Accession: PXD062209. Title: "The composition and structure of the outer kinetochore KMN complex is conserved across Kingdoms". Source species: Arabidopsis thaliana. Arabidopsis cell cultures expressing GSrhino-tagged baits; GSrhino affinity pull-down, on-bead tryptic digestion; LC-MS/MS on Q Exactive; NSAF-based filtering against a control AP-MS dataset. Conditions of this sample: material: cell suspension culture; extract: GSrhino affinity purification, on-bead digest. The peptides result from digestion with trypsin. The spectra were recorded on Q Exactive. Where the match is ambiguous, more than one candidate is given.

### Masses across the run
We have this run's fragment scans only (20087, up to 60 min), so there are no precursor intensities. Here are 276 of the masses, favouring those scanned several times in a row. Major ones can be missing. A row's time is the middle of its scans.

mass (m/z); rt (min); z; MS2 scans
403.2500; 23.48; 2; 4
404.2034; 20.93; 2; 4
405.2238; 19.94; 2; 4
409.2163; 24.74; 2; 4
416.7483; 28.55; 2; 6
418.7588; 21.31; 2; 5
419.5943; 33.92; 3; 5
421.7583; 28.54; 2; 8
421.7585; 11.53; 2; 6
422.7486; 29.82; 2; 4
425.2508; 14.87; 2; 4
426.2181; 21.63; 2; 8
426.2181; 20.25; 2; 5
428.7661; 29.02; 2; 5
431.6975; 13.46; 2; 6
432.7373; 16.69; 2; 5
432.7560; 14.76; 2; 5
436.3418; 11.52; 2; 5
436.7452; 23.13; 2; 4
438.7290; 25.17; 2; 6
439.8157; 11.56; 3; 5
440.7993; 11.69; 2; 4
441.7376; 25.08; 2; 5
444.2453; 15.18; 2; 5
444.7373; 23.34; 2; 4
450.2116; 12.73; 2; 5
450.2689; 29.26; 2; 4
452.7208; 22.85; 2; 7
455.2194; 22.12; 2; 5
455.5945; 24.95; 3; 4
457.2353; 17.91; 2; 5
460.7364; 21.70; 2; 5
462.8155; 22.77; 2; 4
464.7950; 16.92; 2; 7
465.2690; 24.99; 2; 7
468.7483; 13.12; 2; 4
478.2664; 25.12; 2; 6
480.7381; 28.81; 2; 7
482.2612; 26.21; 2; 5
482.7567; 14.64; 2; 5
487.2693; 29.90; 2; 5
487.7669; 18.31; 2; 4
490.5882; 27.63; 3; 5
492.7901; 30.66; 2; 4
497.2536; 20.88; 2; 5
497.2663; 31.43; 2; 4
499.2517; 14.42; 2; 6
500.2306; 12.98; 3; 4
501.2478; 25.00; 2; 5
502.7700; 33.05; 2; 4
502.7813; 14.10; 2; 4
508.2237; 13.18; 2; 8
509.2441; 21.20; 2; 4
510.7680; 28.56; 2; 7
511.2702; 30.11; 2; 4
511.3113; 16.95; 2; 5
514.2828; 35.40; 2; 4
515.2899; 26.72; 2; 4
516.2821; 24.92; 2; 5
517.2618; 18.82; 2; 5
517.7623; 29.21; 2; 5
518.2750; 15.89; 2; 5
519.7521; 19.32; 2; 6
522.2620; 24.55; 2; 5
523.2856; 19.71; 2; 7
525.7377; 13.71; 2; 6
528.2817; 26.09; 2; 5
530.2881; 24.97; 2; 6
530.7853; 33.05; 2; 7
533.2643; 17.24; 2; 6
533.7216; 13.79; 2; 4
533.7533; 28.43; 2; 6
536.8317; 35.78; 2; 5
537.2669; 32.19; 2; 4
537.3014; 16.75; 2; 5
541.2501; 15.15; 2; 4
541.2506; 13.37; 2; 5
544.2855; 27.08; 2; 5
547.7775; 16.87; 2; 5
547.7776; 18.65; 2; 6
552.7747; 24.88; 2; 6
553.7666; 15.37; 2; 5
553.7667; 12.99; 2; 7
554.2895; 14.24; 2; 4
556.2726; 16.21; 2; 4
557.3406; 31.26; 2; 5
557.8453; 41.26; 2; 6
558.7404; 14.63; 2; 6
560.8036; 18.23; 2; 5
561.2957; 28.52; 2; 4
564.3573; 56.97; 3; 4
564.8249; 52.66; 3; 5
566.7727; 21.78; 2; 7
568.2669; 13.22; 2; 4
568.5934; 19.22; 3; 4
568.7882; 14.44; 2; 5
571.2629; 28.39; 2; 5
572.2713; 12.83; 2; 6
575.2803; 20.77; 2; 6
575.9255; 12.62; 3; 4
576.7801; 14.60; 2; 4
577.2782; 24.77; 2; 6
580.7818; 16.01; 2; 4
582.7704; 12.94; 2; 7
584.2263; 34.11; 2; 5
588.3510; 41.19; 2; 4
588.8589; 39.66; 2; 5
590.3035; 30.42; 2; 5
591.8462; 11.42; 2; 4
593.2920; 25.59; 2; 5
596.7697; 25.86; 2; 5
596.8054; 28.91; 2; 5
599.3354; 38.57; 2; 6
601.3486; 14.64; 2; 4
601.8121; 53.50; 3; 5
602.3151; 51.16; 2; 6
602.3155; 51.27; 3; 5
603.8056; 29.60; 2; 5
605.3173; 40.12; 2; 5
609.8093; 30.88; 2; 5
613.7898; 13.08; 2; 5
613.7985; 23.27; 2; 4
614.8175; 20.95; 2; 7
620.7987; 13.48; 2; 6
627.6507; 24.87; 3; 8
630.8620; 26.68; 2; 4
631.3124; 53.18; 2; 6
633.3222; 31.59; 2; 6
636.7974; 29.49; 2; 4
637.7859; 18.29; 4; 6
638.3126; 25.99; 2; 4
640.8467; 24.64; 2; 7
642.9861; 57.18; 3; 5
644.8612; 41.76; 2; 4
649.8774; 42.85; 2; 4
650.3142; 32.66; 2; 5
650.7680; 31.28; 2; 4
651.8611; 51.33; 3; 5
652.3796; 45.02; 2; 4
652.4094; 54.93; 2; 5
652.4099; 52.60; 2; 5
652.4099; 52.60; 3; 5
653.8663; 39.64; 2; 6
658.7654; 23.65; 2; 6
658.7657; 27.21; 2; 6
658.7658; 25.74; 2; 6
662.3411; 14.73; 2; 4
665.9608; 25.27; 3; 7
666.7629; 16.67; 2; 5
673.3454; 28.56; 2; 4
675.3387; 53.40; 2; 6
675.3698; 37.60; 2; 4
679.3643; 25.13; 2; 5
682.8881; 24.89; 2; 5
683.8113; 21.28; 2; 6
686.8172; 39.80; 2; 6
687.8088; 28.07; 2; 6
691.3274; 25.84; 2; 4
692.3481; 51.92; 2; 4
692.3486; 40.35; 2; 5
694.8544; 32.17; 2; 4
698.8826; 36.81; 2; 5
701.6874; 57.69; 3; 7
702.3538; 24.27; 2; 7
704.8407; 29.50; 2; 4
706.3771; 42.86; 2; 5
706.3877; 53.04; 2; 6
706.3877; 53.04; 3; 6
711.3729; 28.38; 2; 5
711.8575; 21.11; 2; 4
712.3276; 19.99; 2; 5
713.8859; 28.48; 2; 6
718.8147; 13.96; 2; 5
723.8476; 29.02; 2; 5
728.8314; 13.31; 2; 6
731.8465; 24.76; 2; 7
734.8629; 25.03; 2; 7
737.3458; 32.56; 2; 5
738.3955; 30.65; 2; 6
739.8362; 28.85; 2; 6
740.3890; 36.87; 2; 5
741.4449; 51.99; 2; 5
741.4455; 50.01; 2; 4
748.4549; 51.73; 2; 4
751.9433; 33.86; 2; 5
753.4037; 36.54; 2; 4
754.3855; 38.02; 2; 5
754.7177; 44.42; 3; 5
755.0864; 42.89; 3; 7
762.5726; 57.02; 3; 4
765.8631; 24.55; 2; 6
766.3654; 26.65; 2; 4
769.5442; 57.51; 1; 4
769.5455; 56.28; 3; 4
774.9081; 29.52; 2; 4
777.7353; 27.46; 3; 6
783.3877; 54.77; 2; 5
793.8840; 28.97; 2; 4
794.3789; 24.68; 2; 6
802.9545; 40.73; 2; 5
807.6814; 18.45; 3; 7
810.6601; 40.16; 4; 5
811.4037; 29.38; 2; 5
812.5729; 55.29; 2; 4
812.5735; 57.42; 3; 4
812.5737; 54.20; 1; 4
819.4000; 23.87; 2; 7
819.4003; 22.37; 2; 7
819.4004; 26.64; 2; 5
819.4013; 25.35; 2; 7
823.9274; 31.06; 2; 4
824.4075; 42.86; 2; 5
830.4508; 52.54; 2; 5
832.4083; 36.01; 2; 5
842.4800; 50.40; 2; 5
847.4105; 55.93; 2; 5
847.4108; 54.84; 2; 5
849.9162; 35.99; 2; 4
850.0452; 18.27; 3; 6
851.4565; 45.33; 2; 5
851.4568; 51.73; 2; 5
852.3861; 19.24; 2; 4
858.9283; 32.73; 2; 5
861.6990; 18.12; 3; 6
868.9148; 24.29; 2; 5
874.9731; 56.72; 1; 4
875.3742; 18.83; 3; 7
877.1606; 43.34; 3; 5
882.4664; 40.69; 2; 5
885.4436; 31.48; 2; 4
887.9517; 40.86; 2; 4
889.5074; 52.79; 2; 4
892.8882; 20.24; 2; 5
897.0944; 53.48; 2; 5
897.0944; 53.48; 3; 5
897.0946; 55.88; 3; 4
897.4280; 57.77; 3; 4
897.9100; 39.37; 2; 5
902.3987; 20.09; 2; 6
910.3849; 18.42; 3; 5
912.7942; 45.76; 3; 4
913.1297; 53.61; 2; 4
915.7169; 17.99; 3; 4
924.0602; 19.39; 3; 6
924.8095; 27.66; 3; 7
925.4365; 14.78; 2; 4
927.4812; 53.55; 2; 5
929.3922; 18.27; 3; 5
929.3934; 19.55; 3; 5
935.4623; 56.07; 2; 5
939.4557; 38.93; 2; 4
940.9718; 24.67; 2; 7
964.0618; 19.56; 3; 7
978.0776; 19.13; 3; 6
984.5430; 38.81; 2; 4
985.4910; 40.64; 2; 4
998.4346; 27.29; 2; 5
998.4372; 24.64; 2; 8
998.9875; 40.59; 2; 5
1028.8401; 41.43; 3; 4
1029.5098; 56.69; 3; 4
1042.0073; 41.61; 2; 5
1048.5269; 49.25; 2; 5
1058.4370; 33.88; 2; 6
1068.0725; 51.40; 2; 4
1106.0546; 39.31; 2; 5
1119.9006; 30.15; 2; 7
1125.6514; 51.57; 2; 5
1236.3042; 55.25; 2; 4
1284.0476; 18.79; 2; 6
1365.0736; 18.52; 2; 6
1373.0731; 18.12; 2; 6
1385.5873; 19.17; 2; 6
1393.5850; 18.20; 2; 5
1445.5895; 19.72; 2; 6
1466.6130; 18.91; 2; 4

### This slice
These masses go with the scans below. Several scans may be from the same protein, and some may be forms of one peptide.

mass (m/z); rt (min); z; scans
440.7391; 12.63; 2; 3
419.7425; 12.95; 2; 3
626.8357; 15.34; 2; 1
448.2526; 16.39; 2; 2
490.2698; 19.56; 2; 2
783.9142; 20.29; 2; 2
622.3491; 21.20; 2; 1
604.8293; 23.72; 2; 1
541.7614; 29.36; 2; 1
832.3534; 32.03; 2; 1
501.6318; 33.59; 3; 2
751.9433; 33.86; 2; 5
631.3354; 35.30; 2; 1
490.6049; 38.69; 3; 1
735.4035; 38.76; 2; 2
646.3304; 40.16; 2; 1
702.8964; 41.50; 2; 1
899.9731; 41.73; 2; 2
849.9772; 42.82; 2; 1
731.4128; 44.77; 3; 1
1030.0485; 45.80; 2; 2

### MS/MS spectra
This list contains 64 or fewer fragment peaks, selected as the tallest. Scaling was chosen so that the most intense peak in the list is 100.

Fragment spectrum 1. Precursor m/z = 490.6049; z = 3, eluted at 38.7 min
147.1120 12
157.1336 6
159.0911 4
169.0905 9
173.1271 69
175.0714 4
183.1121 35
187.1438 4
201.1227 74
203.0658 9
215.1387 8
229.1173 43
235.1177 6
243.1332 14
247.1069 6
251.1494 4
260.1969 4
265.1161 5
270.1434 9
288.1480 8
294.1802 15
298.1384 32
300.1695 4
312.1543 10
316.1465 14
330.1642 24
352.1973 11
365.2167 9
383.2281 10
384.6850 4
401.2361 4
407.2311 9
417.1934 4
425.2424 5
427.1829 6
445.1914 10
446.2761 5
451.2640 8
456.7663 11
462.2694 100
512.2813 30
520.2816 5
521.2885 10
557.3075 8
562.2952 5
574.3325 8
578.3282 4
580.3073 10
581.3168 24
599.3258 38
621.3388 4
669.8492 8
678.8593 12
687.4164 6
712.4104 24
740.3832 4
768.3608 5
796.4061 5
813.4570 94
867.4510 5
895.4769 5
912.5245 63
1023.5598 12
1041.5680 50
Identified fragments:
m/z 147.1120: y1
m/z 175.0714: internal-DS-CO
m/z 183.1121: y3 2+
m/z 187.1438: internal-TI-CO
m/z 201.1227: a2
m/z 203.0658: internal-DS
m/z 215.1387: internal-TI
m/z 229.1173: b2
m/z 235.1177: internal-HP
m/z 243.1332: internal-LE
m/z 251.1494: internal-IH
m/z 294.1802: y2
m/z 298.1384: b3-H2O
m/z 300.1695: y5 2+
m/z 312.1543: internal-SLE-H2O
m/z 316.1465: b3
m/z 330.1642: internal-SLE
m/z 352.1973: internal-TIH
m/z 365.2167: y3
m/z 407.2311: y7 2+
m/z 445.1914: internal-DSLE
m/z 451.2640: internal-VTIH
m/z 456.7663: y8 2+
m/z 462.2694: y4
m/z 512.2813: y9-H2O 2+
m/z 521.2885: y9 2+
m/z 599.3258: y5
m/z 621.3388: y11 2+
m/z 669.8492: y12-H2O 2+
m/z 678.8593: y12 2+
m/z 712.4104: y6
m/z 740.3832: b7-H2O
m/z 813.4570: y7
m/z 912.5245: y8
m/z 1023.5598: y9-H2O
m/z 1041.5680: y9
Call: LDSLEVTIHPAFK 99%
From: Uncharacterized protein (AN1_LOCUS16820, A0A654FKK8)

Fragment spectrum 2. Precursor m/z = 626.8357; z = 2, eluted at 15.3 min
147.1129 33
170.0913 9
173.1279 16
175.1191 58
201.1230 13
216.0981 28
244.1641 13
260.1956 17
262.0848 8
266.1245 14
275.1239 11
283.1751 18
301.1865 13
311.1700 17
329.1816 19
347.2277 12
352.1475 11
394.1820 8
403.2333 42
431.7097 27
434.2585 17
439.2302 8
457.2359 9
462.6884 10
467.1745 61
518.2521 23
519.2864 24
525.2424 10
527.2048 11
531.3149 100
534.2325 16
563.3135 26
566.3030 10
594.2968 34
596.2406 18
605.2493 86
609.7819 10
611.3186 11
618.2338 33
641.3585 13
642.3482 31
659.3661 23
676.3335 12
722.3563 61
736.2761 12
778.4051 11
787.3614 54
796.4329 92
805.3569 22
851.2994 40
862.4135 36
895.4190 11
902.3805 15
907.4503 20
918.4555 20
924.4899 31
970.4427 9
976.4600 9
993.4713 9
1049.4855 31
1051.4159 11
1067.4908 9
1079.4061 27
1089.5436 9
Identified fragments:
m/z 147.1129: y1
m/z 173.1279: internal-SL-CO
m/z 201.1230: internal-SL
m/z 216.0981: b3
m/z 260.1956: y2
m/z 266.1245: internal-QH
m/z 301.1865: a4
m/z 311.1700: b4-H2O
m/z 329.1816: b4
m/z 347.2277: y3
m/z 394.1820: internal-QHQ
m/z 434.2585: y4
m/z 439.2302: b5-H2O
m/z 457.2359: b5
m/z 519.2864: y9 2+
m/z 531.3149: y5
m/z 566.3030: a6
m/z 594.2968: b6
m/z 641.3585: y6-H2O
m/z 642.3482: y6-NH3
m/z 659.3661: y6
m/z 722.3563: b7
m/z 778.4051: y7-H2O
m/z 796.4329: y7
m/z 907.4503: y8-NH3
m/z 924.4899: y8
m/z 976.4600: b10-NH3
m/z 993.4713: b10
m/z 1089.5436: b11-NH3
Call: GGTLQHQPSSLK 99%
From: hypothetical protein (AT9943_LOCUS3398, A0A7G2DWB9)

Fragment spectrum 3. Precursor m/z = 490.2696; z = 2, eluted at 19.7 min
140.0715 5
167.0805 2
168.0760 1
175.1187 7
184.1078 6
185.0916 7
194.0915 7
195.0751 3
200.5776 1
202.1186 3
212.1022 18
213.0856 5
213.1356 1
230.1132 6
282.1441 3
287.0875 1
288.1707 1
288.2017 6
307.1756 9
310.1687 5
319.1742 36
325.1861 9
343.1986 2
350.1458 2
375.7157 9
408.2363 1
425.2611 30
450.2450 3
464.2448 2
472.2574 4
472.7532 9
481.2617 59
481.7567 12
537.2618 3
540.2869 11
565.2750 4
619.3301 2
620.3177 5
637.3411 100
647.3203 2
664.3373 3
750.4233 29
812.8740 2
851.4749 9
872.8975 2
Identified fragments:
m/z 175.1187: y1
m/z 202.1186: a2
m/z 212.1022: b2-H2O
m/z 213.0856: b2-NH3
m/z 230.1132: b2
m/z 288.2017: y2
m/z 310.1687: y5-H2O 2+
m/z 319.1742: y5 2+
m/z 325.1861: b3-H2O
m/z 343.1986: b3
m/z 350.1458: internal-PDH
m/z 375.7157: y6 2+
m/z 408.2363: y3-NH3
m/z 425.2611: y3
m/z 481.2617: prec-H2O 2+
m/z 481.7567: prec-NH3 2+
m/z 537.2618: b5-H2O
m/z 540.2869: y4
m/z 619.3301: y5-H2O
m/z 620.3177: y5-NH3
m/z 637.3411: y5
m/z 750.4233: y6
m/z 851.4749: y7
Call: QTLPDHLR 99%
From: Uncharacterized protein (AN1_LOCUS16820, A0A654FKK8)

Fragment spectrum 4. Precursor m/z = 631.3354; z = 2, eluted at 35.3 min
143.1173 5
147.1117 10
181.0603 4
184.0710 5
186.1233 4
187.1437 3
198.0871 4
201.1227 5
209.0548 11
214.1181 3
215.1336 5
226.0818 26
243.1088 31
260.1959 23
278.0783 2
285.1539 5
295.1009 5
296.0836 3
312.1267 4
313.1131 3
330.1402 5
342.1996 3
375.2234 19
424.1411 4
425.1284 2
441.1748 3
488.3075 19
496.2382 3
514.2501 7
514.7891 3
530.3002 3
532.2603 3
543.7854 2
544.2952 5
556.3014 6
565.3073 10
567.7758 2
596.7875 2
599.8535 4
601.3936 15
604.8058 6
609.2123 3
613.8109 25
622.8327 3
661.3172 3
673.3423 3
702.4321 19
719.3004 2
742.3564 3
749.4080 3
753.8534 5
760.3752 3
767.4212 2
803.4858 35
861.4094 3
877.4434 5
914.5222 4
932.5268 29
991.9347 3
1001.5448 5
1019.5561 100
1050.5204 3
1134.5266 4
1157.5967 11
Identified fragments:
m/z 147.1117: y1
m/z 226.0818: b2-NH3
m/z 243.1088: b2
m/z 260.1959: y2
m/z 312.1267: b3-H2O
m/z 313.1131: b3-NH3
m/z 330.1402: b3
m/z 342.1996: internal-LLD
m/z 375.2234: y3
m/z 441.1748: b4-H2O
m/z 488.3075: y4
m/z 565.3073: y10-H2O 2+
m/z 601.3936: y5
m/z 702.4321: y6
m/z 803.4858: y7
m/z 914.5222: y8-H2O
m/z 932.5268: y8
m/z 1001.5448: y9-H2O
m/z 1019.5561: y9
Call: NQSETTLLDLK 99%
From: DEAD-box ATP-dependent RNA helicase 35 (RH35, Q9LU46)

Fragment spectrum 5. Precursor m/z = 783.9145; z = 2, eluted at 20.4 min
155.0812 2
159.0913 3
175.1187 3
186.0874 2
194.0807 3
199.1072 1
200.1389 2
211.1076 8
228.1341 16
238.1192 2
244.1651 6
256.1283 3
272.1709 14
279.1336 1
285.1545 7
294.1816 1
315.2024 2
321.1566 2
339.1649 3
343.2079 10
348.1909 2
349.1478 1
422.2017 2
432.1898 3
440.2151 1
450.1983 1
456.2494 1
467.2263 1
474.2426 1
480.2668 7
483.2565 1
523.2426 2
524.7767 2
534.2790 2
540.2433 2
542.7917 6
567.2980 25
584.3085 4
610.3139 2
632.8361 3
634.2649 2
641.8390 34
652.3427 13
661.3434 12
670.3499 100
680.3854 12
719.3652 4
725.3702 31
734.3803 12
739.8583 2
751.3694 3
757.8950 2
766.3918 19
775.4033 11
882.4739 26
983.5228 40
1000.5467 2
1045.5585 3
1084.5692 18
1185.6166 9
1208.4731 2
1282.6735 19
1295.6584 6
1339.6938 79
Identified fragments:
m/z 155.0812: internal-GP
m/z 175.1187: y1
m/z 186.0874: internal-QG
m/z 199.1072: internal-PT
m/z 200.1389: a2
m/z 211.1076: b2-NH3
m/z 228.1341: b2
m/z 238.1192: internal-GPT-H2O
m/z 256.1283: internal-GPT
m/z 272.1709: y2
m/z 285.1545: b3
m/z 343.2079: y3
m/z 480.2668: y4
m/z 483.2565: b5
m/z 534.2790: y10-NH3 2+
m/z 542.7917: y10 2+
m/z 567.2980: y5
m/z 584.3085: b6
m/z 632.8361: y12-H2O 2+
m/z 641.8390: y12 2+
m/z 661.3434: y13-H2O 2+
m/z 670.3499: y13 2+
m/z 680.3854: y6
m/z 725.3702: y14-H2O 2+
m/z 734.3803: y14 2+
m/z 775.4033: prec-NH3 2+
m/z 882.4739: y8
m/z 983.5228: y9
m/z 1084.5692: y10
m/z 1185.6166: y11
m/z 1282.6735: y12
m/z 1295.6584: b13
m/z 1339.6938: y13
Call: VQGPTTTTTISHAPR 99%
From: Ethylene-responsive transcription factor ERF113 (ERF113, Q9LYU3)

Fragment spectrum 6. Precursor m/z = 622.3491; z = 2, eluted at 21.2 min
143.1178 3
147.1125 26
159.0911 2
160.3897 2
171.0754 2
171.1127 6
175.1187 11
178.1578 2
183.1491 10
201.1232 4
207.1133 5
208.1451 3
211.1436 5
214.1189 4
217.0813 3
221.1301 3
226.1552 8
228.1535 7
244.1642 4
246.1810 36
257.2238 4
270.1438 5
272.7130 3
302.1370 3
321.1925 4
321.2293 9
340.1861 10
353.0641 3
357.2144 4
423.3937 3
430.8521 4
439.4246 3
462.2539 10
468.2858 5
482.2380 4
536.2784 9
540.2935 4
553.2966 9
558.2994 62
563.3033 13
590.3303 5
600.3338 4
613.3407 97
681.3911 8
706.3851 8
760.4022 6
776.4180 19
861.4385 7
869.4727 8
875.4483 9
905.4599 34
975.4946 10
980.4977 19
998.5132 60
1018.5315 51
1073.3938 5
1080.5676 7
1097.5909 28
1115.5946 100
Identified fragments:
m/z 147.1125: y1
m/z 183.1491: internal-PL-CO
m/z 201.1232: internal-VT
m/z 208.1451: b2-H2O
m/z 211.1436: internal-PL
m/z 214.1189: internal-NV
m/z 217.0813: internal-SE
m/z 226.1552: b2
m/z 246.1810: y2
m/z 321.2293: b3-H2O
m/z 340.1861: internal-PLE
m/z 357.2144: y3-H2O
m/z 462.2539: y4
m/z 468.2858: b4
m/z 540.2935: b10-H2O 2+
m/z 553.2966: internal-PLENV
m/z 558.2994: y10 2+
m/z 563.3033: y5
m/z 613.3407: prec-H2O 2+
m/z 681.3911: b6
m/z 776.4180: y7
m/z 869.4727: b8
m/z 905.4599: y8
m/z 980.4977: b9-H2O
m/z 998.5132: b9
m/z 1018.5315: y9
m/z 1080.5676: b10-NH3
m/z 1097.5909: b10
m/z 1115.5946: y10
Call: KPLENVTSEVK 99%
From: GBF-interacting protein 1 N-terminal domain-containing protein (Q9LVK1)

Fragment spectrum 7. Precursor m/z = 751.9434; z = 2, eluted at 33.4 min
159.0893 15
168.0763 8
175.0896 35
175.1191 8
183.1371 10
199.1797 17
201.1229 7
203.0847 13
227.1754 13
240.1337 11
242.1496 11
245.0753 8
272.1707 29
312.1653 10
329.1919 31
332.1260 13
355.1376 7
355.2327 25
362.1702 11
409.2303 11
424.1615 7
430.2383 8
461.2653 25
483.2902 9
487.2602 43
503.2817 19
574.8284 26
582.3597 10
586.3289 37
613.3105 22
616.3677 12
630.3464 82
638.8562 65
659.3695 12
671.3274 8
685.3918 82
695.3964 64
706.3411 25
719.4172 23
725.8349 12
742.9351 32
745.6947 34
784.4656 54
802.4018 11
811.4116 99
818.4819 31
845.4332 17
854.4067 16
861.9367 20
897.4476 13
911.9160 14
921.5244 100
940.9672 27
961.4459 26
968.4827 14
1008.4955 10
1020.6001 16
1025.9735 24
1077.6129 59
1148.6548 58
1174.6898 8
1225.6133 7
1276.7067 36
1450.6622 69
Identified fragments:
m/z 175.1191: y1
m/z 199.1797: a2
m/z 227.1754: b2
m/z 242.1496: internal-LQ
m/z 312.1653: y3-NH3
m/z 329.1919: y3
m/z 355.2327: b3
m/z 430.2383: y4
m/z 461.2653: y9 2+
m/z 483.2902: b5
m/z 487.2602: y5
m/z 574.8284: y12 2+
m/z 582.3597: b6
m/z 586.3289: y6
m/z 630.3464: y13-NH3 2+
m/z 638.8562: y13 2+
m/z 685.3918: y7
m/z 695.3964: y14 2+
m/z 719.4172: b7
m/z 742.9351: prec-H2O 2+
m/z 784.4656: y8
m/z 818.4819: b8
m/z 921.5244: y9
m/z 1020.6001: y10
m/z 1077.6129: y11
m/z 1148.6548: y12
m/z 1174.6898: b12
m/z 1276.7067: y13
Call: ILQAGVHVVVGTPGR 99%
From: Eukaryotic initiation factor 4A-1 (EIF4A1, P41376) (or a close relative)
Apparently also in the isolation window: AMEVDEKPTEDYNDIGGLEK/3 at m/z 751.68, with b2 203.0847, b3 332.1260, y5 503.2817, y6 616.3677, y8 845.4332, y9 1008.4955, y13 1450.6622

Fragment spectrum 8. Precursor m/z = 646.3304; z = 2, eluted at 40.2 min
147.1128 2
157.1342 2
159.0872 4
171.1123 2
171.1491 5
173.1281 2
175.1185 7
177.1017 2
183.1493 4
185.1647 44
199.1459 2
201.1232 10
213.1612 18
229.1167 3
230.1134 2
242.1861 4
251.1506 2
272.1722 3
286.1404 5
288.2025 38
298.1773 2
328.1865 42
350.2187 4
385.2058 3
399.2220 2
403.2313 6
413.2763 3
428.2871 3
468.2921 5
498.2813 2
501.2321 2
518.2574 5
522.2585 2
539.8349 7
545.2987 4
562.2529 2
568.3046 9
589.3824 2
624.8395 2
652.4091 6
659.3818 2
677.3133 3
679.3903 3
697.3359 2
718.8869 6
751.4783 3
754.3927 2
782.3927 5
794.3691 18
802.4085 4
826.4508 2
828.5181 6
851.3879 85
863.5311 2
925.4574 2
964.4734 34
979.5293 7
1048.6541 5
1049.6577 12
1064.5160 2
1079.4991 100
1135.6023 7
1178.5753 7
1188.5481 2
Identified fragments:
m/z 171.1123: internal-LG
m/z 175.1185: y1
m/z 185.1647: a2
m/z 201.1232: internal-DL-CO
m/z 213.1612: b2
m/z 229.1167: internal-DL
m/z 286.1404: internal-DLG
m/z 288.2025: y2
m/z 328.1865: b3
m/z 385.2058: internal-VDLG
m/z 403.2313: y3
m/z 501.2321: y4-NH3
m/z 518.2574: y4
m/z 794.3691: y6
m/z 851.3879: y7
m/z 964.4734: y8
m/z 1079.4991: y9
m/z 1178.5753: y10
Call: LVDLGFEDDIR 99%
From: DEAD-box ATP-dependent RNA helicase 35 (RH35, Q9LU46) (or a close relative)

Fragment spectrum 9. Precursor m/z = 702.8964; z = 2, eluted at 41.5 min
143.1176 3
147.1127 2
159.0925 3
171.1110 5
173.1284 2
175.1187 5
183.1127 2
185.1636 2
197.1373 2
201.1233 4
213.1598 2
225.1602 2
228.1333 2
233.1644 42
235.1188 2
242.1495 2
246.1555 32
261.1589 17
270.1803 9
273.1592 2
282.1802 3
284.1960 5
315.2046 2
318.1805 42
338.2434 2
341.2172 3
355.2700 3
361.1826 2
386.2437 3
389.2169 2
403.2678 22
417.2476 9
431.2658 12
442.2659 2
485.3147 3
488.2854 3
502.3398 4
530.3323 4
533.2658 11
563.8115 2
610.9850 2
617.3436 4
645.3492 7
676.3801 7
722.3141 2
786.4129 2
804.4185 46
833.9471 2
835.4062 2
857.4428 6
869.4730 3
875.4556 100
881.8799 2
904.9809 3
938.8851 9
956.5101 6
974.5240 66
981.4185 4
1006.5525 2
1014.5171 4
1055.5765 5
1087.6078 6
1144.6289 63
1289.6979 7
Identified fragments:
m/z 143.1176: internal-IG-CO
m/z 171.1110: internal-IG
m/z 175.1187: y1
m/z 185.1636: internal-LV-CO
m/z 213.1598: internal-LV
m/z 233.1644: a2
m/z 246.1555: y2
m/z 261.1589: b2
m/z 270.1803: internal-GLV
m/z 284.1960: internal-IGL
m/z 318.1805: b3
m/z 341.2172: internal-GLVA
m/z 361.1826: y3
m/z 403.2678: a4
m/z 431.2658: b4
m/z 502.3398: a5
m/z 530.3323: b5
m/z 533.2658: y5
m/z 563.8115: y12-H2O 2+
m/z 786.4129: y8-H2O
m/z 804.4185: y8
m/z 857.4428: y9-H2O
m/z 875.4556: y9
m/z 956.5101: y10-H2O
m/z 974.5240: y10
m/z 1087.6078: y11
m/z 1144.6289: y12
Call: FIGLVATGITADAR 99%
From: a variant or close relative of Proteasome subunit alpha type-6-A (PAA1, O81146)

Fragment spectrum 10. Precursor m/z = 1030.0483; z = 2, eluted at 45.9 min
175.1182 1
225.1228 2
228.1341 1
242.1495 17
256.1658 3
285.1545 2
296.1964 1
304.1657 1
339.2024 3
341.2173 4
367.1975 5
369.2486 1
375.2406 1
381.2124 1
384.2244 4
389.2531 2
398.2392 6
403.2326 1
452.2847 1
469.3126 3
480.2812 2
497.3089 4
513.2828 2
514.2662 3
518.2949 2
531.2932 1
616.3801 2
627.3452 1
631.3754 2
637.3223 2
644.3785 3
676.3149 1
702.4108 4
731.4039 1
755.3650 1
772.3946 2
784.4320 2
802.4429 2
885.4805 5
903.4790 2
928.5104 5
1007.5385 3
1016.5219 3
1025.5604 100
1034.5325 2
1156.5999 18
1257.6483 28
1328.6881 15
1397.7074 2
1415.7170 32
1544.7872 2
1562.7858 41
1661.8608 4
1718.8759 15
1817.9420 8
Identified fragments:
m/z 175.1182: y1
m/z 225.1228: b2-NH3
m/z 228.1341: internal-QV
m/z 242.1495: b2
m/z 256.1658: internal-VGV
m/z 285.1545: internal-QVG
m/z 304.1657: internal-GVF
m/z 341.2173: b3
m/z 381.2124: b4-NH3
m/z 384.2244: internal-QVGV
m/z 389.2531: y3
m/z 398.2392: b4
m/z 403.2326: internal-VGVF
m/z 469.3126: a5
m/z 480.2812: b5-NH3
m/z 497.3089: b5
m/z 513.2828: y9 2+
m/z 518.2949: y4
m/z 616.3801: a6
m/z 627.3452: b6-NH3
m/z 631.3754: y5
m/z 637.3223: internal-PPEALE
m/z 644.3785: b6
m/z 702.4108: y6
m/z 731.4039: b7
m/z 784.4320: b8-H2O
m/z 802.4429: b8
m/z 885.4805: b9-H2O
m/z 928.5104: y8
m/z 1007.5385: y9-H2O
m/z 1016.5219: b10-H2O
m/z 1025.5604: y9
m/z 1034.5325: b10
m/z 1156.5999: y10
m/z 1257.6483: y11
m/z 1328.6881: y12
m/z 1397.7074: y13-H2O
m/z 1415.7170: y13
m/z 1544.7872: y14-H2O
m/z 1562.7858: y14
m/z 1661.8608: y15
m/z 1718.8759: y16
m/z 1817.9420: y17
Call: IQVGVFSATMPPEALEITR 99%
From: Eukaryotic initiation factor 4A-1 (EIF4A1, P41376) (or a close relative)

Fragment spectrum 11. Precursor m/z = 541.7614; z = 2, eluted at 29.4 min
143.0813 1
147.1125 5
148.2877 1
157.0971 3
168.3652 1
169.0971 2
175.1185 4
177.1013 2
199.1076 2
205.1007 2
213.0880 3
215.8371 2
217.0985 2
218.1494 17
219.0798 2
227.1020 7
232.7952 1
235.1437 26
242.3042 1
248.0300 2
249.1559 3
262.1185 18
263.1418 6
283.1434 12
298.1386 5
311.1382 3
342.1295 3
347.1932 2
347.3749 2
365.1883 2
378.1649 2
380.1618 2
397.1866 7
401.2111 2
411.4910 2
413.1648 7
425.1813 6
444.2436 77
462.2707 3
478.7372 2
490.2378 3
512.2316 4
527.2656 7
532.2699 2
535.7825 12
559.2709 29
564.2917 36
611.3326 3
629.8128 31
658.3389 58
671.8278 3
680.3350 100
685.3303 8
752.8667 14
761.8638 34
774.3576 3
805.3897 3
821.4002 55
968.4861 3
Identified fragments:
m/z 147.1125: y1
m/z 199.1076: internal-PE-CO
m/z 213.0880: internal-DP
m/z 218.1494: y2
m/z 227.1020: internal-PE
m/z 262.1185: b3
m/z 283.1434: internal-FY-CO
m/z 298.1386: internal-PEA
m/z 311.1382: internal-FY
m/z 342.1295: internal-DPE
m/z 347.1932: y3
m/z 378.1649: internal-YVD
m/z 397.1866: a4
m/z 413.1648: internal-DPEA
m/z 425.1813: b4
m/z 444.2436: y4
m/z 559.2709: y5
m/z 658.3389: y6
m/z 821.4002: y7
Call: GGFYVDPEAK 99%
From: Large ribosomal subunit protein uL30y (RPL7B, P60040) (or a close relative)

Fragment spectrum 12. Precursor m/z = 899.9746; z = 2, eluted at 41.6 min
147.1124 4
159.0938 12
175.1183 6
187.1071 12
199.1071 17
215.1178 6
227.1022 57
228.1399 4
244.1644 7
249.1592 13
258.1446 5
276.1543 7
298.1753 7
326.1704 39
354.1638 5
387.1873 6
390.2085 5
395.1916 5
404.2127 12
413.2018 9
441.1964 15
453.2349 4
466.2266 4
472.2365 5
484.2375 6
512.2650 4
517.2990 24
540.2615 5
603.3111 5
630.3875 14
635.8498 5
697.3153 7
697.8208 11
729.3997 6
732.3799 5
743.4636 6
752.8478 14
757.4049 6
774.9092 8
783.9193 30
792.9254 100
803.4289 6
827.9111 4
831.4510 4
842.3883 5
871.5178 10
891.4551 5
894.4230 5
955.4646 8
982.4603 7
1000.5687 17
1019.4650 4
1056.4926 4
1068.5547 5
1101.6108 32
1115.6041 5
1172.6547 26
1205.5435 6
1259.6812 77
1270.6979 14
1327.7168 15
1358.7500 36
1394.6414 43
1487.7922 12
Identified fragments:
m/z 147.1124: y1
m/z 187.1071: a2
m/z 199.1071: internal-PE-CO
m/z 227.1022: internal-PE
m/z 258.1446: y2-H2O
m/z 276.1543: y2
m/z 326.1704: internal-VPE
m/z 387.1873: y3-NH3
m/z 404.2127: y3
m/z 413.2018: a4
m/z 441.1964: b4
m/z 472.2365: internal-TEQI
m/z 484.2375: internal-PEVSA
m/z 517.2990: y4
m/z 540.2615: b5
m/z 743.4636: y6
m/z 783.9193: y14-H2O 2+
m/z 792.9254: y14 2+
m/z 871.5178: y7
m/z 891.4551: prec-NH3 2+
m/z 1000.5687: y8
m/z 1101.6108: y9
m/z 1172.6547: y10
m/z 1259.6812: y11
m/z 1358.7500: y12
m/z 1487.7922: y13
Call: DVPEVSATEQIILQEK 99%
From: DEAD-box ATP-dependent RNA helicase 35 (RH35, Q9LU46)

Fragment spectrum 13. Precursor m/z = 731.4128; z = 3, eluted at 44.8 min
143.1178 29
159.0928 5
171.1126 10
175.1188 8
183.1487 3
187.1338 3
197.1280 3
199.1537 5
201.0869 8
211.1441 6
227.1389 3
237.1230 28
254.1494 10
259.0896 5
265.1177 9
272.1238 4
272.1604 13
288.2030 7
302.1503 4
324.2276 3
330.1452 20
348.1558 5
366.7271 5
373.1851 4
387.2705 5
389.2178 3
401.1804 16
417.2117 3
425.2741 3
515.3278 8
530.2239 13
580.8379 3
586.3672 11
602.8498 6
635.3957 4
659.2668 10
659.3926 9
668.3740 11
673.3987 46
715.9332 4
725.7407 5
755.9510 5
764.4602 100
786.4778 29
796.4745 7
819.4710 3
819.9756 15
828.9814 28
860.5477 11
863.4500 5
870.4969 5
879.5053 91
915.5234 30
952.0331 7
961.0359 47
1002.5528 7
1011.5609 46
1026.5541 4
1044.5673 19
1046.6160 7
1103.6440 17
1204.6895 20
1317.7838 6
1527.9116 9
Identified fragments:
m/z 143.1178: a2
m/z 159.0928: imm. W
m/z 171.1126: b2
m/z 175.1188: y1
m/z 183.1487: internal-PL-CO
m/z 211.1441: internal-PL
m/z 237.1230: internal-TY-CO
m/z 254.1494: b3-H2O
m/z 265.1177: internal-TY
m/z 272.1604: b3
m/z 288.2030: y2
m/z 324.2276: internal-PLL
m/z 366.7271: y6 2+
m/z 417.2117: b4-H2O
m/z 425.2741: internal-PLLT
m/z 602.8498: y10 2+
m/z 635.3957: y5
m/z 659.3926: y11 2+
m/z 668.3740: internal-PLLTGW
m/z 715.9332: y12 2+
m/z 725.7407: prec-NH3 3+
m/z 755.9510: y13-NH3 2+
m/z 764.4602: y13 2+
m/z 819.9756: y14-H2O 2+
m/z 828.9814: y14 2+
m/z 860.5477: y7
m/z 870.4969: y15-H2O 2+
m/z 879.5053: y15 2+
m/z 952.0331: y16-H2O 2+
m/z 961.0359: y16 2+
m/z 1002.5528: y17-H2O 2+
m/z 1011.5609: y17 2+
m/z 1046.6160: y8
m/z 1103.6440: y9
m/z 1204.6895: y10
m/z 1317.7838: y11
m/z 1527.9116: y13
Call: GITYTEPLLTGWKPPLHIR 99%
From: DEAD-box ATP-dependent RNA helicase 35 (RH35, Q9LU46)

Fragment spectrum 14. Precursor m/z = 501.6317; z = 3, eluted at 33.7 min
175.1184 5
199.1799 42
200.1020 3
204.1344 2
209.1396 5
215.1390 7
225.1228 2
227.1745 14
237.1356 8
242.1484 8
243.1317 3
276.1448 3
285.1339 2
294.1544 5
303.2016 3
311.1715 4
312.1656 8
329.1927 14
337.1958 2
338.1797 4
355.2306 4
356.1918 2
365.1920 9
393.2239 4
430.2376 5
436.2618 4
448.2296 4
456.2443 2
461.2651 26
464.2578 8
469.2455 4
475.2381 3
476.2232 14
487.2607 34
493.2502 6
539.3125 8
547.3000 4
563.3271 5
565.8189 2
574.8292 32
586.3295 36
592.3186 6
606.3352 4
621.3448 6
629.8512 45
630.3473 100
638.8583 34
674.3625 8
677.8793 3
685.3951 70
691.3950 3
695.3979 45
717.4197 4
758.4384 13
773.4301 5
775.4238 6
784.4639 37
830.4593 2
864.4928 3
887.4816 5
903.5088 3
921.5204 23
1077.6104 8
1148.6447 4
Same neutral mass as scan 7, at another charge and at about the same time. The peaks in common include that scan's y8, y9, y9 2+, y11, y12, y12 2+, y13 2+ and y14 2+.
Identified fragments:
m/z 175.1184: y1
m/z 199.1799: a2
m/z 200.1020: internal-QA
m/z 209.1396: internal-VH-CO
m/z 227.1745: b2
m/z 237.1356: internal-VH
m/z 242.1484: internal-LQ
m/z 294.1544: internal-GVH
m/z 312.1656: y3-NH3
m/z 329.1927: y3
m/z 355.2306: b3
m/z 356.1918: internal-QAGV
m/z 365.1920: internal-AGVH
m/z 393.2239: internal-GVHV
m/z 430.2376: y4
m/z 461.2651: y9 2+
m/z 469.2455: y5-H2O
m/z 487.2607: y5
m/z 539.3125: y11 2+
m/z 565.8189: y12-H2O 2+
m/z 574.8292: y12 2+
m/z 586.3295: y6
m/z 629.8512: y13-H2O 2+
m/z 630.3473: y13-NH3 2+
m/z 638.8583: y13 2+
m/z 685.3951: y7
m/z 695.3979: y14 2+
m/z 784.4639: y8
m/z 903.5088: y9-H2O
m/z 921.5204: y9
m/z 1077.6104: y11
m/z 1148.6447: y12
Call: ILQAGVHVVVGTPGR 99%
From: Eukaryotic initiation factor 4A-1 (EIF4A1, P41376) (or a close relative)

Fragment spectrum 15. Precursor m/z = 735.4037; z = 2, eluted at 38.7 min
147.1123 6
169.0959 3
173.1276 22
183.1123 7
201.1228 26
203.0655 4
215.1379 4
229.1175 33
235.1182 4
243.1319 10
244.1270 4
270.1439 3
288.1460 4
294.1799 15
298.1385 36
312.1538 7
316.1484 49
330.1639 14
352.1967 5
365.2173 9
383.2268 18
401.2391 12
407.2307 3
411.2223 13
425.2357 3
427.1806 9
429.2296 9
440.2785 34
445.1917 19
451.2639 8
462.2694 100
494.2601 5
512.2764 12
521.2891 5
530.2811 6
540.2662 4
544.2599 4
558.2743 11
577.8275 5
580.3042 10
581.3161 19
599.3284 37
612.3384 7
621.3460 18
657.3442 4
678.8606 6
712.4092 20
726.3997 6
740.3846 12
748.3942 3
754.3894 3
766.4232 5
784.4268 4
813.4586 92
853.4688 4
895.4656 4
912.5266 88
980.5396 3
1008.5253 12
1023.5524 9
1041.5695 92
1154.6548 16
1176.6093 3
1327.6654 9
Same neutral mass as scan 1, at another charge and at about the same time. The peaks in common include scan 1's y6, y7, y7 2+, y8, y9, y9 2+, y11 2+ and y12 2+.
Identified fragments:
m/z 147.1123: y1
m/z 169.0959: internal-PA
m/z 201.1228: a2
m/z 203.0655: internal-DS
m/z 215.1379: internal-TI
m/z 229.1175: b2
m/z 235.1182: internal-HP
m/z 243.1319: internal-LE
m/z 294.1799: y2
m/z 298.1385: b3-H2O
m/z 312.1538: internal-SLE-H2O
m/z 316.1484: b3
m/z 330.1639: internal-SLE
m/z 352.1967: internal-TIH
m/z 365.2173: y3
m/z 401.2391: a4
m/z 407.2307: y7 2+
m/z 411.2223: b4-H2O
m/z 429.2296: b4
m/z 445.1917: internal-DSLE
m/z 451.2639: internal-VTIH
m/z 462.2694: y4
m/z 521.2891: y9 2+
m/z 530.2811: a5
m/z 540.2662: b5-H2O
m/z 558.2743: b5
m/z 577.8275: y10 2+
m/z 599.3284: y5
m/z 612.3384: y11-H2O 2+
m/z 621.3460: y11 2+
m/z 657.3442: b6
m/z 678.8606: y12 2+
m/z 712.4092: y6
m/z 726.3997: prec-H2O 2+
m/z 740.3846: b7-H2O
m/z 813.4586: y7
m/z 853.4688: b8-H2O
m/z 912.5266: y8
m/z 980.5396: a9
m/z 1008.5253: b9
m/z 1023.5524: y9-H2O
m/z 1041.5695: y9
m/z 1154.6548: y10
m/z 1176.6093: b11
Call: LDSLEVTIHPAFK 99%
From: Uncharacterized protein (AN1_LOCUS16820, A0A654FKK8)

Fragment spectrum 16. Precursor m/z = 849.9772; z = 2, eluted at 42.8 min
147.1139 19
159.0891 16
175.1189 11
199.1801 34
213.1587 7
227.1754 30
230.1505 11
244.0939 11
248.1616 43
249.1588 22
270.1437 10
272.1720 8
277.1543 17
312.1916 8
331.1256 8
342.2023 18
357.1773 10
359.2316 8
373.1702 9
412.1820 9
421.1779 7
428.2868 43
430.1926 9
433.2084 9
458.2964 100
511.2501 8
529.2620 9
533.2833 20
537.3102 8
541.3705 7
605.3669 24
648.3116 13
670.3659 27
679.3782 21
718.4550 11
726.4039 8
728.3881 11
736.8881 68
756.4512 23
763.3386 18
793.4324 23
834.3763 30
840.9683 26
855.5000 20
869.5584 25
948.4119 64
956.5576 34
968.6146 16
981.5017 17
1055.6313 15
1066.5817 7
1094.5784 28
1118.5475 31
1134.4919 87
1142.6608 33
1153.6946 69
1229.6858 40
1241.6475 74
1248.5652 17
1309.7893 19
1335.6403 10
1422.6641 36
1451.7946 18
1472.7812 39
Identified fragments:
m/z 147.1139: y1
m/z 199.1801: a2
m/z 227.1754: b2
m/z 230.1505: y2-H2O
m/z 244.0939: internal-DQ
m/z 248.1616: y2
m/z 312.1916: internal-PIT
m/z 331.1256: internal-DQS
m/z 342.2023: b3
m/z 357.1773: internal-LDQ
m/z 458.2964: y4
m/z 605.3669: y5
m/z 670.3659: y12-H2O 2+
m/z 679.3782: y12 2+
m/z 718.4550: y6
m/z 726.4039: b13 2+
m/z 728.3881: y13-NH3 2+
m/z 736.8881: y13 2+
m/z 793.4324: y14 2+
m/z 840.9683: prec-H2O 2+
m/z 855.5000: y7
m/z 956.5576: y8
m/z 981.5017: b9
m/z 1055.6313: y9
m/z 1094.5784: b10
m/z 1142.6608: y10
m/z 1229.6858: y11
m/z 1241.6475: b11
m/z 1451.7946: b13
m/z 1472.7812: y13
Call: LLDQSSVTHLFPITK 99%
From: Proteasome subunit alpha type-6-A (PAA1, O81146)

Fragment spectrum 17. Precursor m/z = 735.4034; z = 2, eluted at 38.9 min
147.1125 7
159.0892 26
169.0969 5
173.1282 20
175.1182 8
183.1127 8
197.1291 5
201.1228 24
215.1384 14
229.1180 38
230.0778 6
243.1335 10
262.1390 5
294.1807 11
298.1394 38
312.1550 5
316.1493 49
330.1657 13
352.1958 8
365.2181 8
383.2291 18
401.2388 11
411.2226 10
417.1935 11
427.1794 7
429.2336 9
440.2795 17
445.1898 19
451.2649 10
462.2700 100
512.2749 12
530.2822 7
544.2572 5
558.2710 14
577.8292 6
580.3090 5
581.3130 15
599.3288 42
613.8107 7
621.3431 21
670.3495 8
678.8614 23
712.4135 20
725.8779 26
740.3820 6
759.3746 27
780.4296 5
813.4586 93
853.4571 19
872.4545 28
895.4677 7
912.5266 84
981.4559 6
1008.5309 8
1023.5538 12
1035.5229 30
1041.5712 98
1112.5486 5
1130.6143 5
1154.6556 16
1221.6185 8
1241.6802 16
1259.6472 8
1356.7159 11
The same precursor as scan 15 and at about the same time. Shared peaks include scan 15's y6, y7, y8, y9, y10, y10 2+, y11 2+ and y12 2+.
Identified fragments:
m/z 147.1125: y1
m/z 169.0969: internal-PA
m/z 197.1291: internal-TI-H2O
m/z 201.1228: a2
m/z 215.1384: internal-TI
m/z 229.1180: b2
m/z 243.1335: internal-LE
m/z 294.1807: y2
m/z 298.1394: b3-H2O
m/z 312.1550: internal-SLE-H2O
m/z 316.1493: b3
m/z 330.1657: internal-SLE
m/z 352.1958: internal-TIH
m/z 365.2181: y3
m/z 401.2388: a4
m/z 411.2226: b4-H2O
m/z 429.2336: b4
m/z 445.1898: internal-DSLE
m/z 451.2649: internal-VTIH
m/z 462.2700: y4
m/z 530.2822: a5
m/z 558.2710: b5
m/z 577.8292: y10 2+
m/z 599.3288: y5
m/z 621.3431: y11 2+
m/z 670.3495: y12-NH3 2+
m/z 678.8614: y12 2+
m/z 712.4135: y6
m/z 740.3820: b7-H2O
m/z 813.4586: y7
m/z 853.4571: b8-H2O
m/z 912.5266: y8
m/z 1008.5309: b9
m/z 1023.5538: y9-H2O
m/z 1041.5712: y9
m/z 1154.6556: y10
m/z 1241.6802: y11
m/z 1356.7159: y12
Call: LDSLEVTIHPAFK 99%
From: Uncharacterized protein (AN1_LOCUS16820, A0A654FKK8)

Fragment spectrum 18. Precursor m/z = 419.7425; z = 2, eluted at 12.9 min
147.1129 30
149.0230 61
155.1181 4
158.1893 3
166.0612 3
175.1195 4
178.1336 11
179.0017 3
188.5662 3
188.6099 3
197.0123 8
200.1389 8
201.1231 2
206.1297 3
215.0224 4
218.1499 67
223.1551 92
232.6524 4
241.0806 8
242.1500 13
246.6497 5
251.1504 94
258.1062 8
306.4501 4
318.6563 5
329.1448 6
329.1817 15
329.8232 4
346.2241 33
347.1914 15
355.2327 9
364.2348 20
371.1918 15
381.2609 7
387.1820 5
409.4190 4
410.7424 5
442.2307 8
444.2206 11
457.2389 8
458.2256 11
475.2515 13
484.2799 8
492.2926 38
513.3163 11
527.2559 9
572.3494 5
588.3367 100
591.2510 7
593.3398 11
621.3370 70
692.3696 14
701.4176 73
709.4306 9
Identified fragments:
m/z 147.1129: y1
m/z 200.1389: y2-H2O
m/z 201.1231: y2-NH3
m/z 218.1499: y2
m/z 223.1551: a2
m/z 242.1500: internal-LQ
m/z 246.6497: b4 2+
m/z 251.1504: b2
m/z 258.1062: internal-QE
m/z 329.1448: internal-QEA
m/z 329.1817: y3-H2O
m/z 346.2241: b3-H2O
m/z 347.1914: y3
m/z 355.2327: internal-LLQ
m/z 364.2348: b3
m/z 371.1918: internal-LQE
m/z 410.7424: prec-H2O 2+
m/z 442.2307: internal-LQEA
m/z 457.2389: y4-H2O
m/z 458.2256: y4-NH3
m/z 475.2515: y4
m/z 484.2799: internal-LLQE
m/z 492.2926: b4
m/z 588.3367: y5
m/z 593.3398: a5
m/z 621.3370: b5
m/z 692.3696: b6
m/z 701.4176: y6
Call: HLLQEAK 99%
From: DEAD-box ATP-dependent RNA helicase 35 (RH35, Q9LU46) (or a close relative)

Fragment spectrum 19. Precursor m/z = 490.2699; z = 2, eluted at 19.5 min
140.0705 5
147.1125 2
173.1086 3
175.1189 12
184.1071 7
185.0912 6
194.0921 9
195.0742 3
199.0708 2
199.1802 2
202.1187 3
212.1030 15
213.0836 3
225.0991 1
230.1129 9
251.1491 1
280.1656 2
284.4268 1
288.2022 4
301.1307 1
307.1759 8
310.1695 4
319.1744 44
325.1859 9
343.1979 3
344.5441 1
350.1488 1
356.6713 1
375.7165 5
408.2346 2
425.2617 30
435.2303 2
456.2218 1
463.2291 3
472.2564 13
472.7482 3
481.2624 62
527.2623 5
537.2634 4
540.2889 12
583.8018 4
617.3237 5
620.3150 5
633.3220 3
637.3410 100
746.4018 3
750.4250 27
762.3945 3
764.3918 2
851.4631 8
Same precursor as scan 3 and at about the same time. Shared peaks include that scan's y1, y2, y3, y4, y5, y5 2+, y6 and y6 2+.
Identified fragments:
m/z 175.1189: y1
m/z 202.1187: a2
m/z 212.1030: b2-H2O
m/z 230.1129: b2
m/z 251.1491: internal-HL
m/z 288.2022: y2
m/z 310.1695: y5-H2O 2+
m/z 319.1744: y5 2+
m/z 325.1859: b3-H2O
m/z 343.1979: b3
m/z 350.1488: internal-PDH
m/z 375.7165: y6 2+
m/z 408.2346: y3-NH3
m/z 425.2617: y3
m/z 463.2291: internal-LPDH
m/z 481.2624: prec-H2O 2+
m/z 537.2634: b5-H2O
m/z 540.2889: y4
m/z 620.3150: y5-NH3
m/z 637.3410: y5
m/z 750.4250: y6
Call: QTLPDHLR 99%
From: Uncharacterized protein (AN1_LOCUS16820, A0A654FKK8)

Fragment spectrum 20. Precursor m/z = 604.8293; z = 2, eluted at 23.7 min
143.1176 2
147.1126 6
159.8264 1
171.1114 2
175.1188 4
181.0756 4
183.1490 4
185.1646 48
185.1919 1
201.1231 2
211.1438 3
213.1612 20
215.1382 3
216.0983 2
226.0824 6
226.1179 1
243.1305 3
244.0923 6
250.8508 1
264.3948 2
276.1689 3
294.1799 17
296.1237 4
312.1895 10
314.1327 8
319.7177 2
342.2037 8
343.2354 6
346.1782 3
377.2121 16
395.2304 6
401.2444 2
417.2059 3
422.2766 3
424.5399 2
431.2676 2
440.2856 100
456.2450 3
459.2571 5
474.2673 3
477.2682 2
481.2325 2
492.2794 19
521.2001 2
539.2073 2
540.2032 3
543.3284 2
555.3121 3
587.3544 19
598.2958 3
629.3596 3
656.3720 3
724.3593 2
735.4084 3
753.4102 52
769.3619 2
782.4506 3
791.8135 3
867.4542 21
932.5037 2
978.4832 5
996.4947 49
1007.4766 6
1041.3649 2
Identified fragments:
m/z 147.1126: y1
m/z 185.1646: a2
m/z 213.1612: b2
m/z 216.0983: internal-EN-CO
m/z 226.0824: internal-EN-H2O
m/z 244.0923: internal-EN
m/z 294.1799: internal-PPV
m/z 296.1237: internal-PTD-H2O
m/z 314.1327: internal-PTD
m/z 342.2037: b3
m/z 343.2354: y3
m/z 377.2121: y7 2+
m/z 422.2766: y4-H2O
m/z 440.2856: y4
m/z 456.2450: b4
m/z 555.3121: y5
m/z 656.3720: y6
m/z 735.4084: y7-H2O
m/z 753.4102: y7
m/z 769.3619: b7
m/z 867.4542: y8
m/z 978.4832: y9-H2O
m/z 996.4947: y9
Call: VIENPTDPPVK 99%
From: Ethylene-responsive transcription factor ERF113 (ERF113, Q9LYU3)

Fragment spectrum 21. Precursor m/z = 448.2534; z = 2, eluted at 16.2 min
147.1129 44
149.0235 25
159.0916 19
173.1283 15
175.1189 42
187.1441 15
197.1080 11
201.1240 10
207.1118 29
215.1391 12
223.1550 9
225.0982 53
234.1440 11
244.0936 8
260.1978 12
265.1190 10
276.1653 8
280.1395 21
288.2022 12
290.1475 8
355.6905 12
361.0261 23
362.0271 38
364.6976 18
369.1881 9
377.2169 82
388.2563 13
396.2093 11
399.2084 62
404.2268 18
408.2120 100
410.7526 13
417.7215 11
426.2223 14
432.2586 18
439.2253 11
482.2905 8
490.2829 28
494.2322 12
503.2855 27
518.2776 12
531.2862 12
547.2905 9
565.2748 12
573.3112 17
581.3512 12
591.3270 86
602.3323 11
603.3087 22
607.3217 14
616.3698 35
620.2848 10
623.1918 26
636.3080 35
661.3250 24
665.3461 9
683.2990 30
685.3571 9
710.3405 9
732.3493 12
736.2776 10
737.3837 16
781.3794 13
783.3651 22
Identified fragments:
m/z 147.1129: y1
m/z 244.0936: internal-DGA
m/z 260.1978: y2
m/z 280.1395: b3
m/z 377.2169: y7 2+
m/z 388.2563: y4
m/z 404.2268: y8-NH3 2+
m/z 503.2855: y5
m/z 565.2748: b6
m/z 616.3698: y6
m/z 636.3080: b7
Call: AAHLDGALK 99%
From: Filament-like plant protein 4 (FPP4, Q0WSY2) (or a close relative)

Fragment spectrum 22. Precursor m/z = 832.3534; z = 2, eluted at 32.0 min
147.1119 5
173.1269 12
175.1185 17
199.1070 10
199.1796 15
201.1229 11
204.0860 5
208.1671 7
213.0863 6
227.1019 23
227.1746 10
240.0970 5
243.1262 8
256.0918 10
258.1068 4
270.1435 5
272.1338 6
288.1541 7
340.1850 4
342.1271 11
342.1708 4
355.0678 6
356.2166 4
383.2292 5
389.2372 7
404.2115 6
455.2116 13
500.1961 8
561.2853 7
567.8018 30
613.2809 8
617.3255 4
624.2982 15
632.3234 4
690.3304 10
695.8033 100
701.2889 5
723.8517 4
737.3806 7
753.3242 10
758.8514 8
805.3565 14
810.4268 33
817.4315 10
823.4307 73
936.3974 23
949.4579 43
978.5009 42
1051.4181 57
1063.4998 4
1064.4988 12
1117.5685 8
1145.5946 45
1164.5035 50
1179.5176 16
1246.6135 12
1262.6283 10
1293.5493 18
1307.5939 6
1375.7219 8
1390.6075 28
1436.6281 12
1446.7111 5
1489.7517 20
Identified fragments:
m/z 147.1119: y1
m/z 256.0918: b3-H2O
m/z 340.1850: internal-PEL
m/z 342.1271: internal-DPE
m/z 389.2372: y3
m/z 455.2116: internal-DPEL
m/z 500.1961: b5
m/z 561.2853: y5
m/z 613.2809: b6
m/z 690.3304: y6
m/z 695.8033: y12 2+
m/z 753.3242: y13 2+
m/z 805.3565: y7
m/z 936.3974: y8
m/z 1051.4181: y9
m/z 1164.5035: y10
m/z 1293.5493: y11
m/z 1390.6075: y12
Call: ASDPELDMDEGDLEK 99%
From: Uncharacterized protein (AN1_LOCUS16820, A0A654FKK8)

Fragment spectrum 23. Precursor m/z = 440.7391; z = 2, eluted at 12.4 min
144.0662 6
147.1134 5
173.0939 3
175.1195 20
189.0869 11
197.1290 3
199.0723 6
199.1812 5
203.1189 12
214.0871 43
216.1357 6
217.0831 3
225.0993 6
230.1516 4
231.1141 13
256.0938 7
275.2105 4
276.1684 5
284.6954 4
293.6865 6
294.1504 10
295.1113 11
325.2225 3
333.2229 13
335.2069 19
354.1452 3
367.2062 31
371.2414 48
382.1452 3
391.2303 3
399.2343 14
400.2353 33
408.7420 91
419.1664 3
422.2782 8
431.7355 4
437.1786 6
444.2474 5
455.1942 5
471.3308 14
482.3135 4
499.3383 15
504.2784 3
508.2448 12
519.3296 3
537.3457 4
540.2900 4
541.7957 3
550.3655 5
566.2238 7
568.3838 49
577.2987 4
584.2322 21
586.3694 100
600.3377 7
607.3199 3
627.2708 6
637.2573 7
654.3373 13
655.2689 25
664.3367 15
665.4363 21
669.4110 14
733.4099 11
Identified fragments:
m/z 175.1195: y1
m/z 231.1141: b2-CH4SO
m/z 293.6865: y5 2+
m/z 295.1113: b2
m/z 325.2225: internal-KPV
m/z 335.2069: y6-CH4SO 2+
m/z 354.1452: a3
m/z 367.2062: y6 2+
m/z 371.2414: y3
m/z 382.1452: b3
m/z 408.7420: prec-CH4SO 2+
m/z 431.7355: prec-H2O 2+
m/z 482.3135: y4-NH3
m/z 499.3383: y4
m/z 586.3694: y5
m/z 669.4110: y6-CH4SO
m/z 733.4099: y6
Call: FM[Oxidation]SKPVR 99%
From: Eukaryotic initiation factor 4A-1 (EIF4A1, P41376) (or a close relative)

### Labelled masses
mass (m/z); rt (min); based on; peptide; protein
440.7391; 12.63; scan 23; FM[Oxidation]SKPVR; EIF4A1 (or a close relative)
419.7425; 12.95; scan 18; HLLQEAK; RH35 (or a close relative)
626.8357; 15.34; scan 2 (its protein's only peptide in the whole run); GGTLQHQPSSLK; hypothetical protein (A0A7G2DWB9) (rests on one peptide)
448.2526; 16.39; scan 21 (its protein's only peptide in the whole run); AAHLDGALK; FPP4 (or a close relative) (rests on one peptide)
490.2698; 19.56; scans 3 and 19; QTLPDHLR; Uncharacterized protein (A0A654FKK8)
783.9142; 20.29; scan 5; VQGPTTTTTISHAPR; ERF113
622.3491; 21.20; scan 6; KPLENVTSEVK; GBF-interacting protein 1 N-terminal domain-containing protein (Q9LVK1)
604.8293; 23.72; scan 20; VIENPTDPPVK; ERF113
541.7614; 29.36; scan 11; GGFYVDPEAK; RPL7B (or a close relative)
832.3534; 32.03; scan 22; ASDPELDMDEGDLEK; Uncharacterized protein (A0A654FKK8)
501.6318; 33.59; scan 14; ILQAGVHVVVGTPGR; EIF4A1 (or a close relative)
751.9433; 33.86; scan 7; ILQAGVHVVVGTPGR; EIF4A1 (or a close relative)
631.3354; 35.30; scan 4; NQSETTLLDLK; RH35
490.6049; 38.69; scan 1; LDSLEVTIHPAFK; Uncharacterized protein (A0A654FKK8)
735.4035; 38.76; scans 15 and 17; LDSLEVTIHPAFK; Uncharacterized protein (A0A654FKK8)
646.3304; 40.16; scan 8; LVDLGFEDDIR; RH35 (or a close relative)
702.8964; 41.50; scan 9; FIGLVATGITADAR; a variant or close relative of PAA1
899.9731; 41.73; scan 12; DVPEVSATEQIILQEK; RH35
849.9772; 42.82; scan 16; LLDQSSVTHLFPITK; PAA1
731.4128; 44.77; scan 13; GITYTEPLLTGWKPPLHIR; RH35
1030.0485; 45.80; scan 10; IQVGVFSATMPPEALEITR; EIF4A1 (or a close relative)

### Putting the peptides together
- Scans 1, 3, 15, 17, 19 and 22: 3 peptides of Uncharacterized protein (AN1_LOCUS16820, A0A654FKK8). These scans cover residues 5-19, 36-43 and 138-150 of its 155 residues.
- Scans 4, 8, 12, 13 and 18: 5 peptides of DEAD-box ATP-dependent RNA helicase 35 (RH35, Q9LU46). These scans cover residues 64-79, 100-118, 314-324 and 504-521 of its 591 residues. 2 of the peptides could also come from a close relative.
- Scans 5 and 20: 2 peptides of Ethylene-responsive transcription factor ERF113 (ERF113, Q9LYU3). These scans cover residues 8-18 and 98-112 of its 212 residues.
- Scans 7, 10, 14 and 23: 3 peptides of Eukaryotic initiation factor 4A-1 (EIF4A1, P41376). These scans cover residues 153-167, 213-231 and 233-239 of its 412 residues. Each could also come from a close relative.
- Scans 9 and 16: 2 peptides of Proteasome subunit alpha type-6-A (PAA1, O81146) or of its close relatives.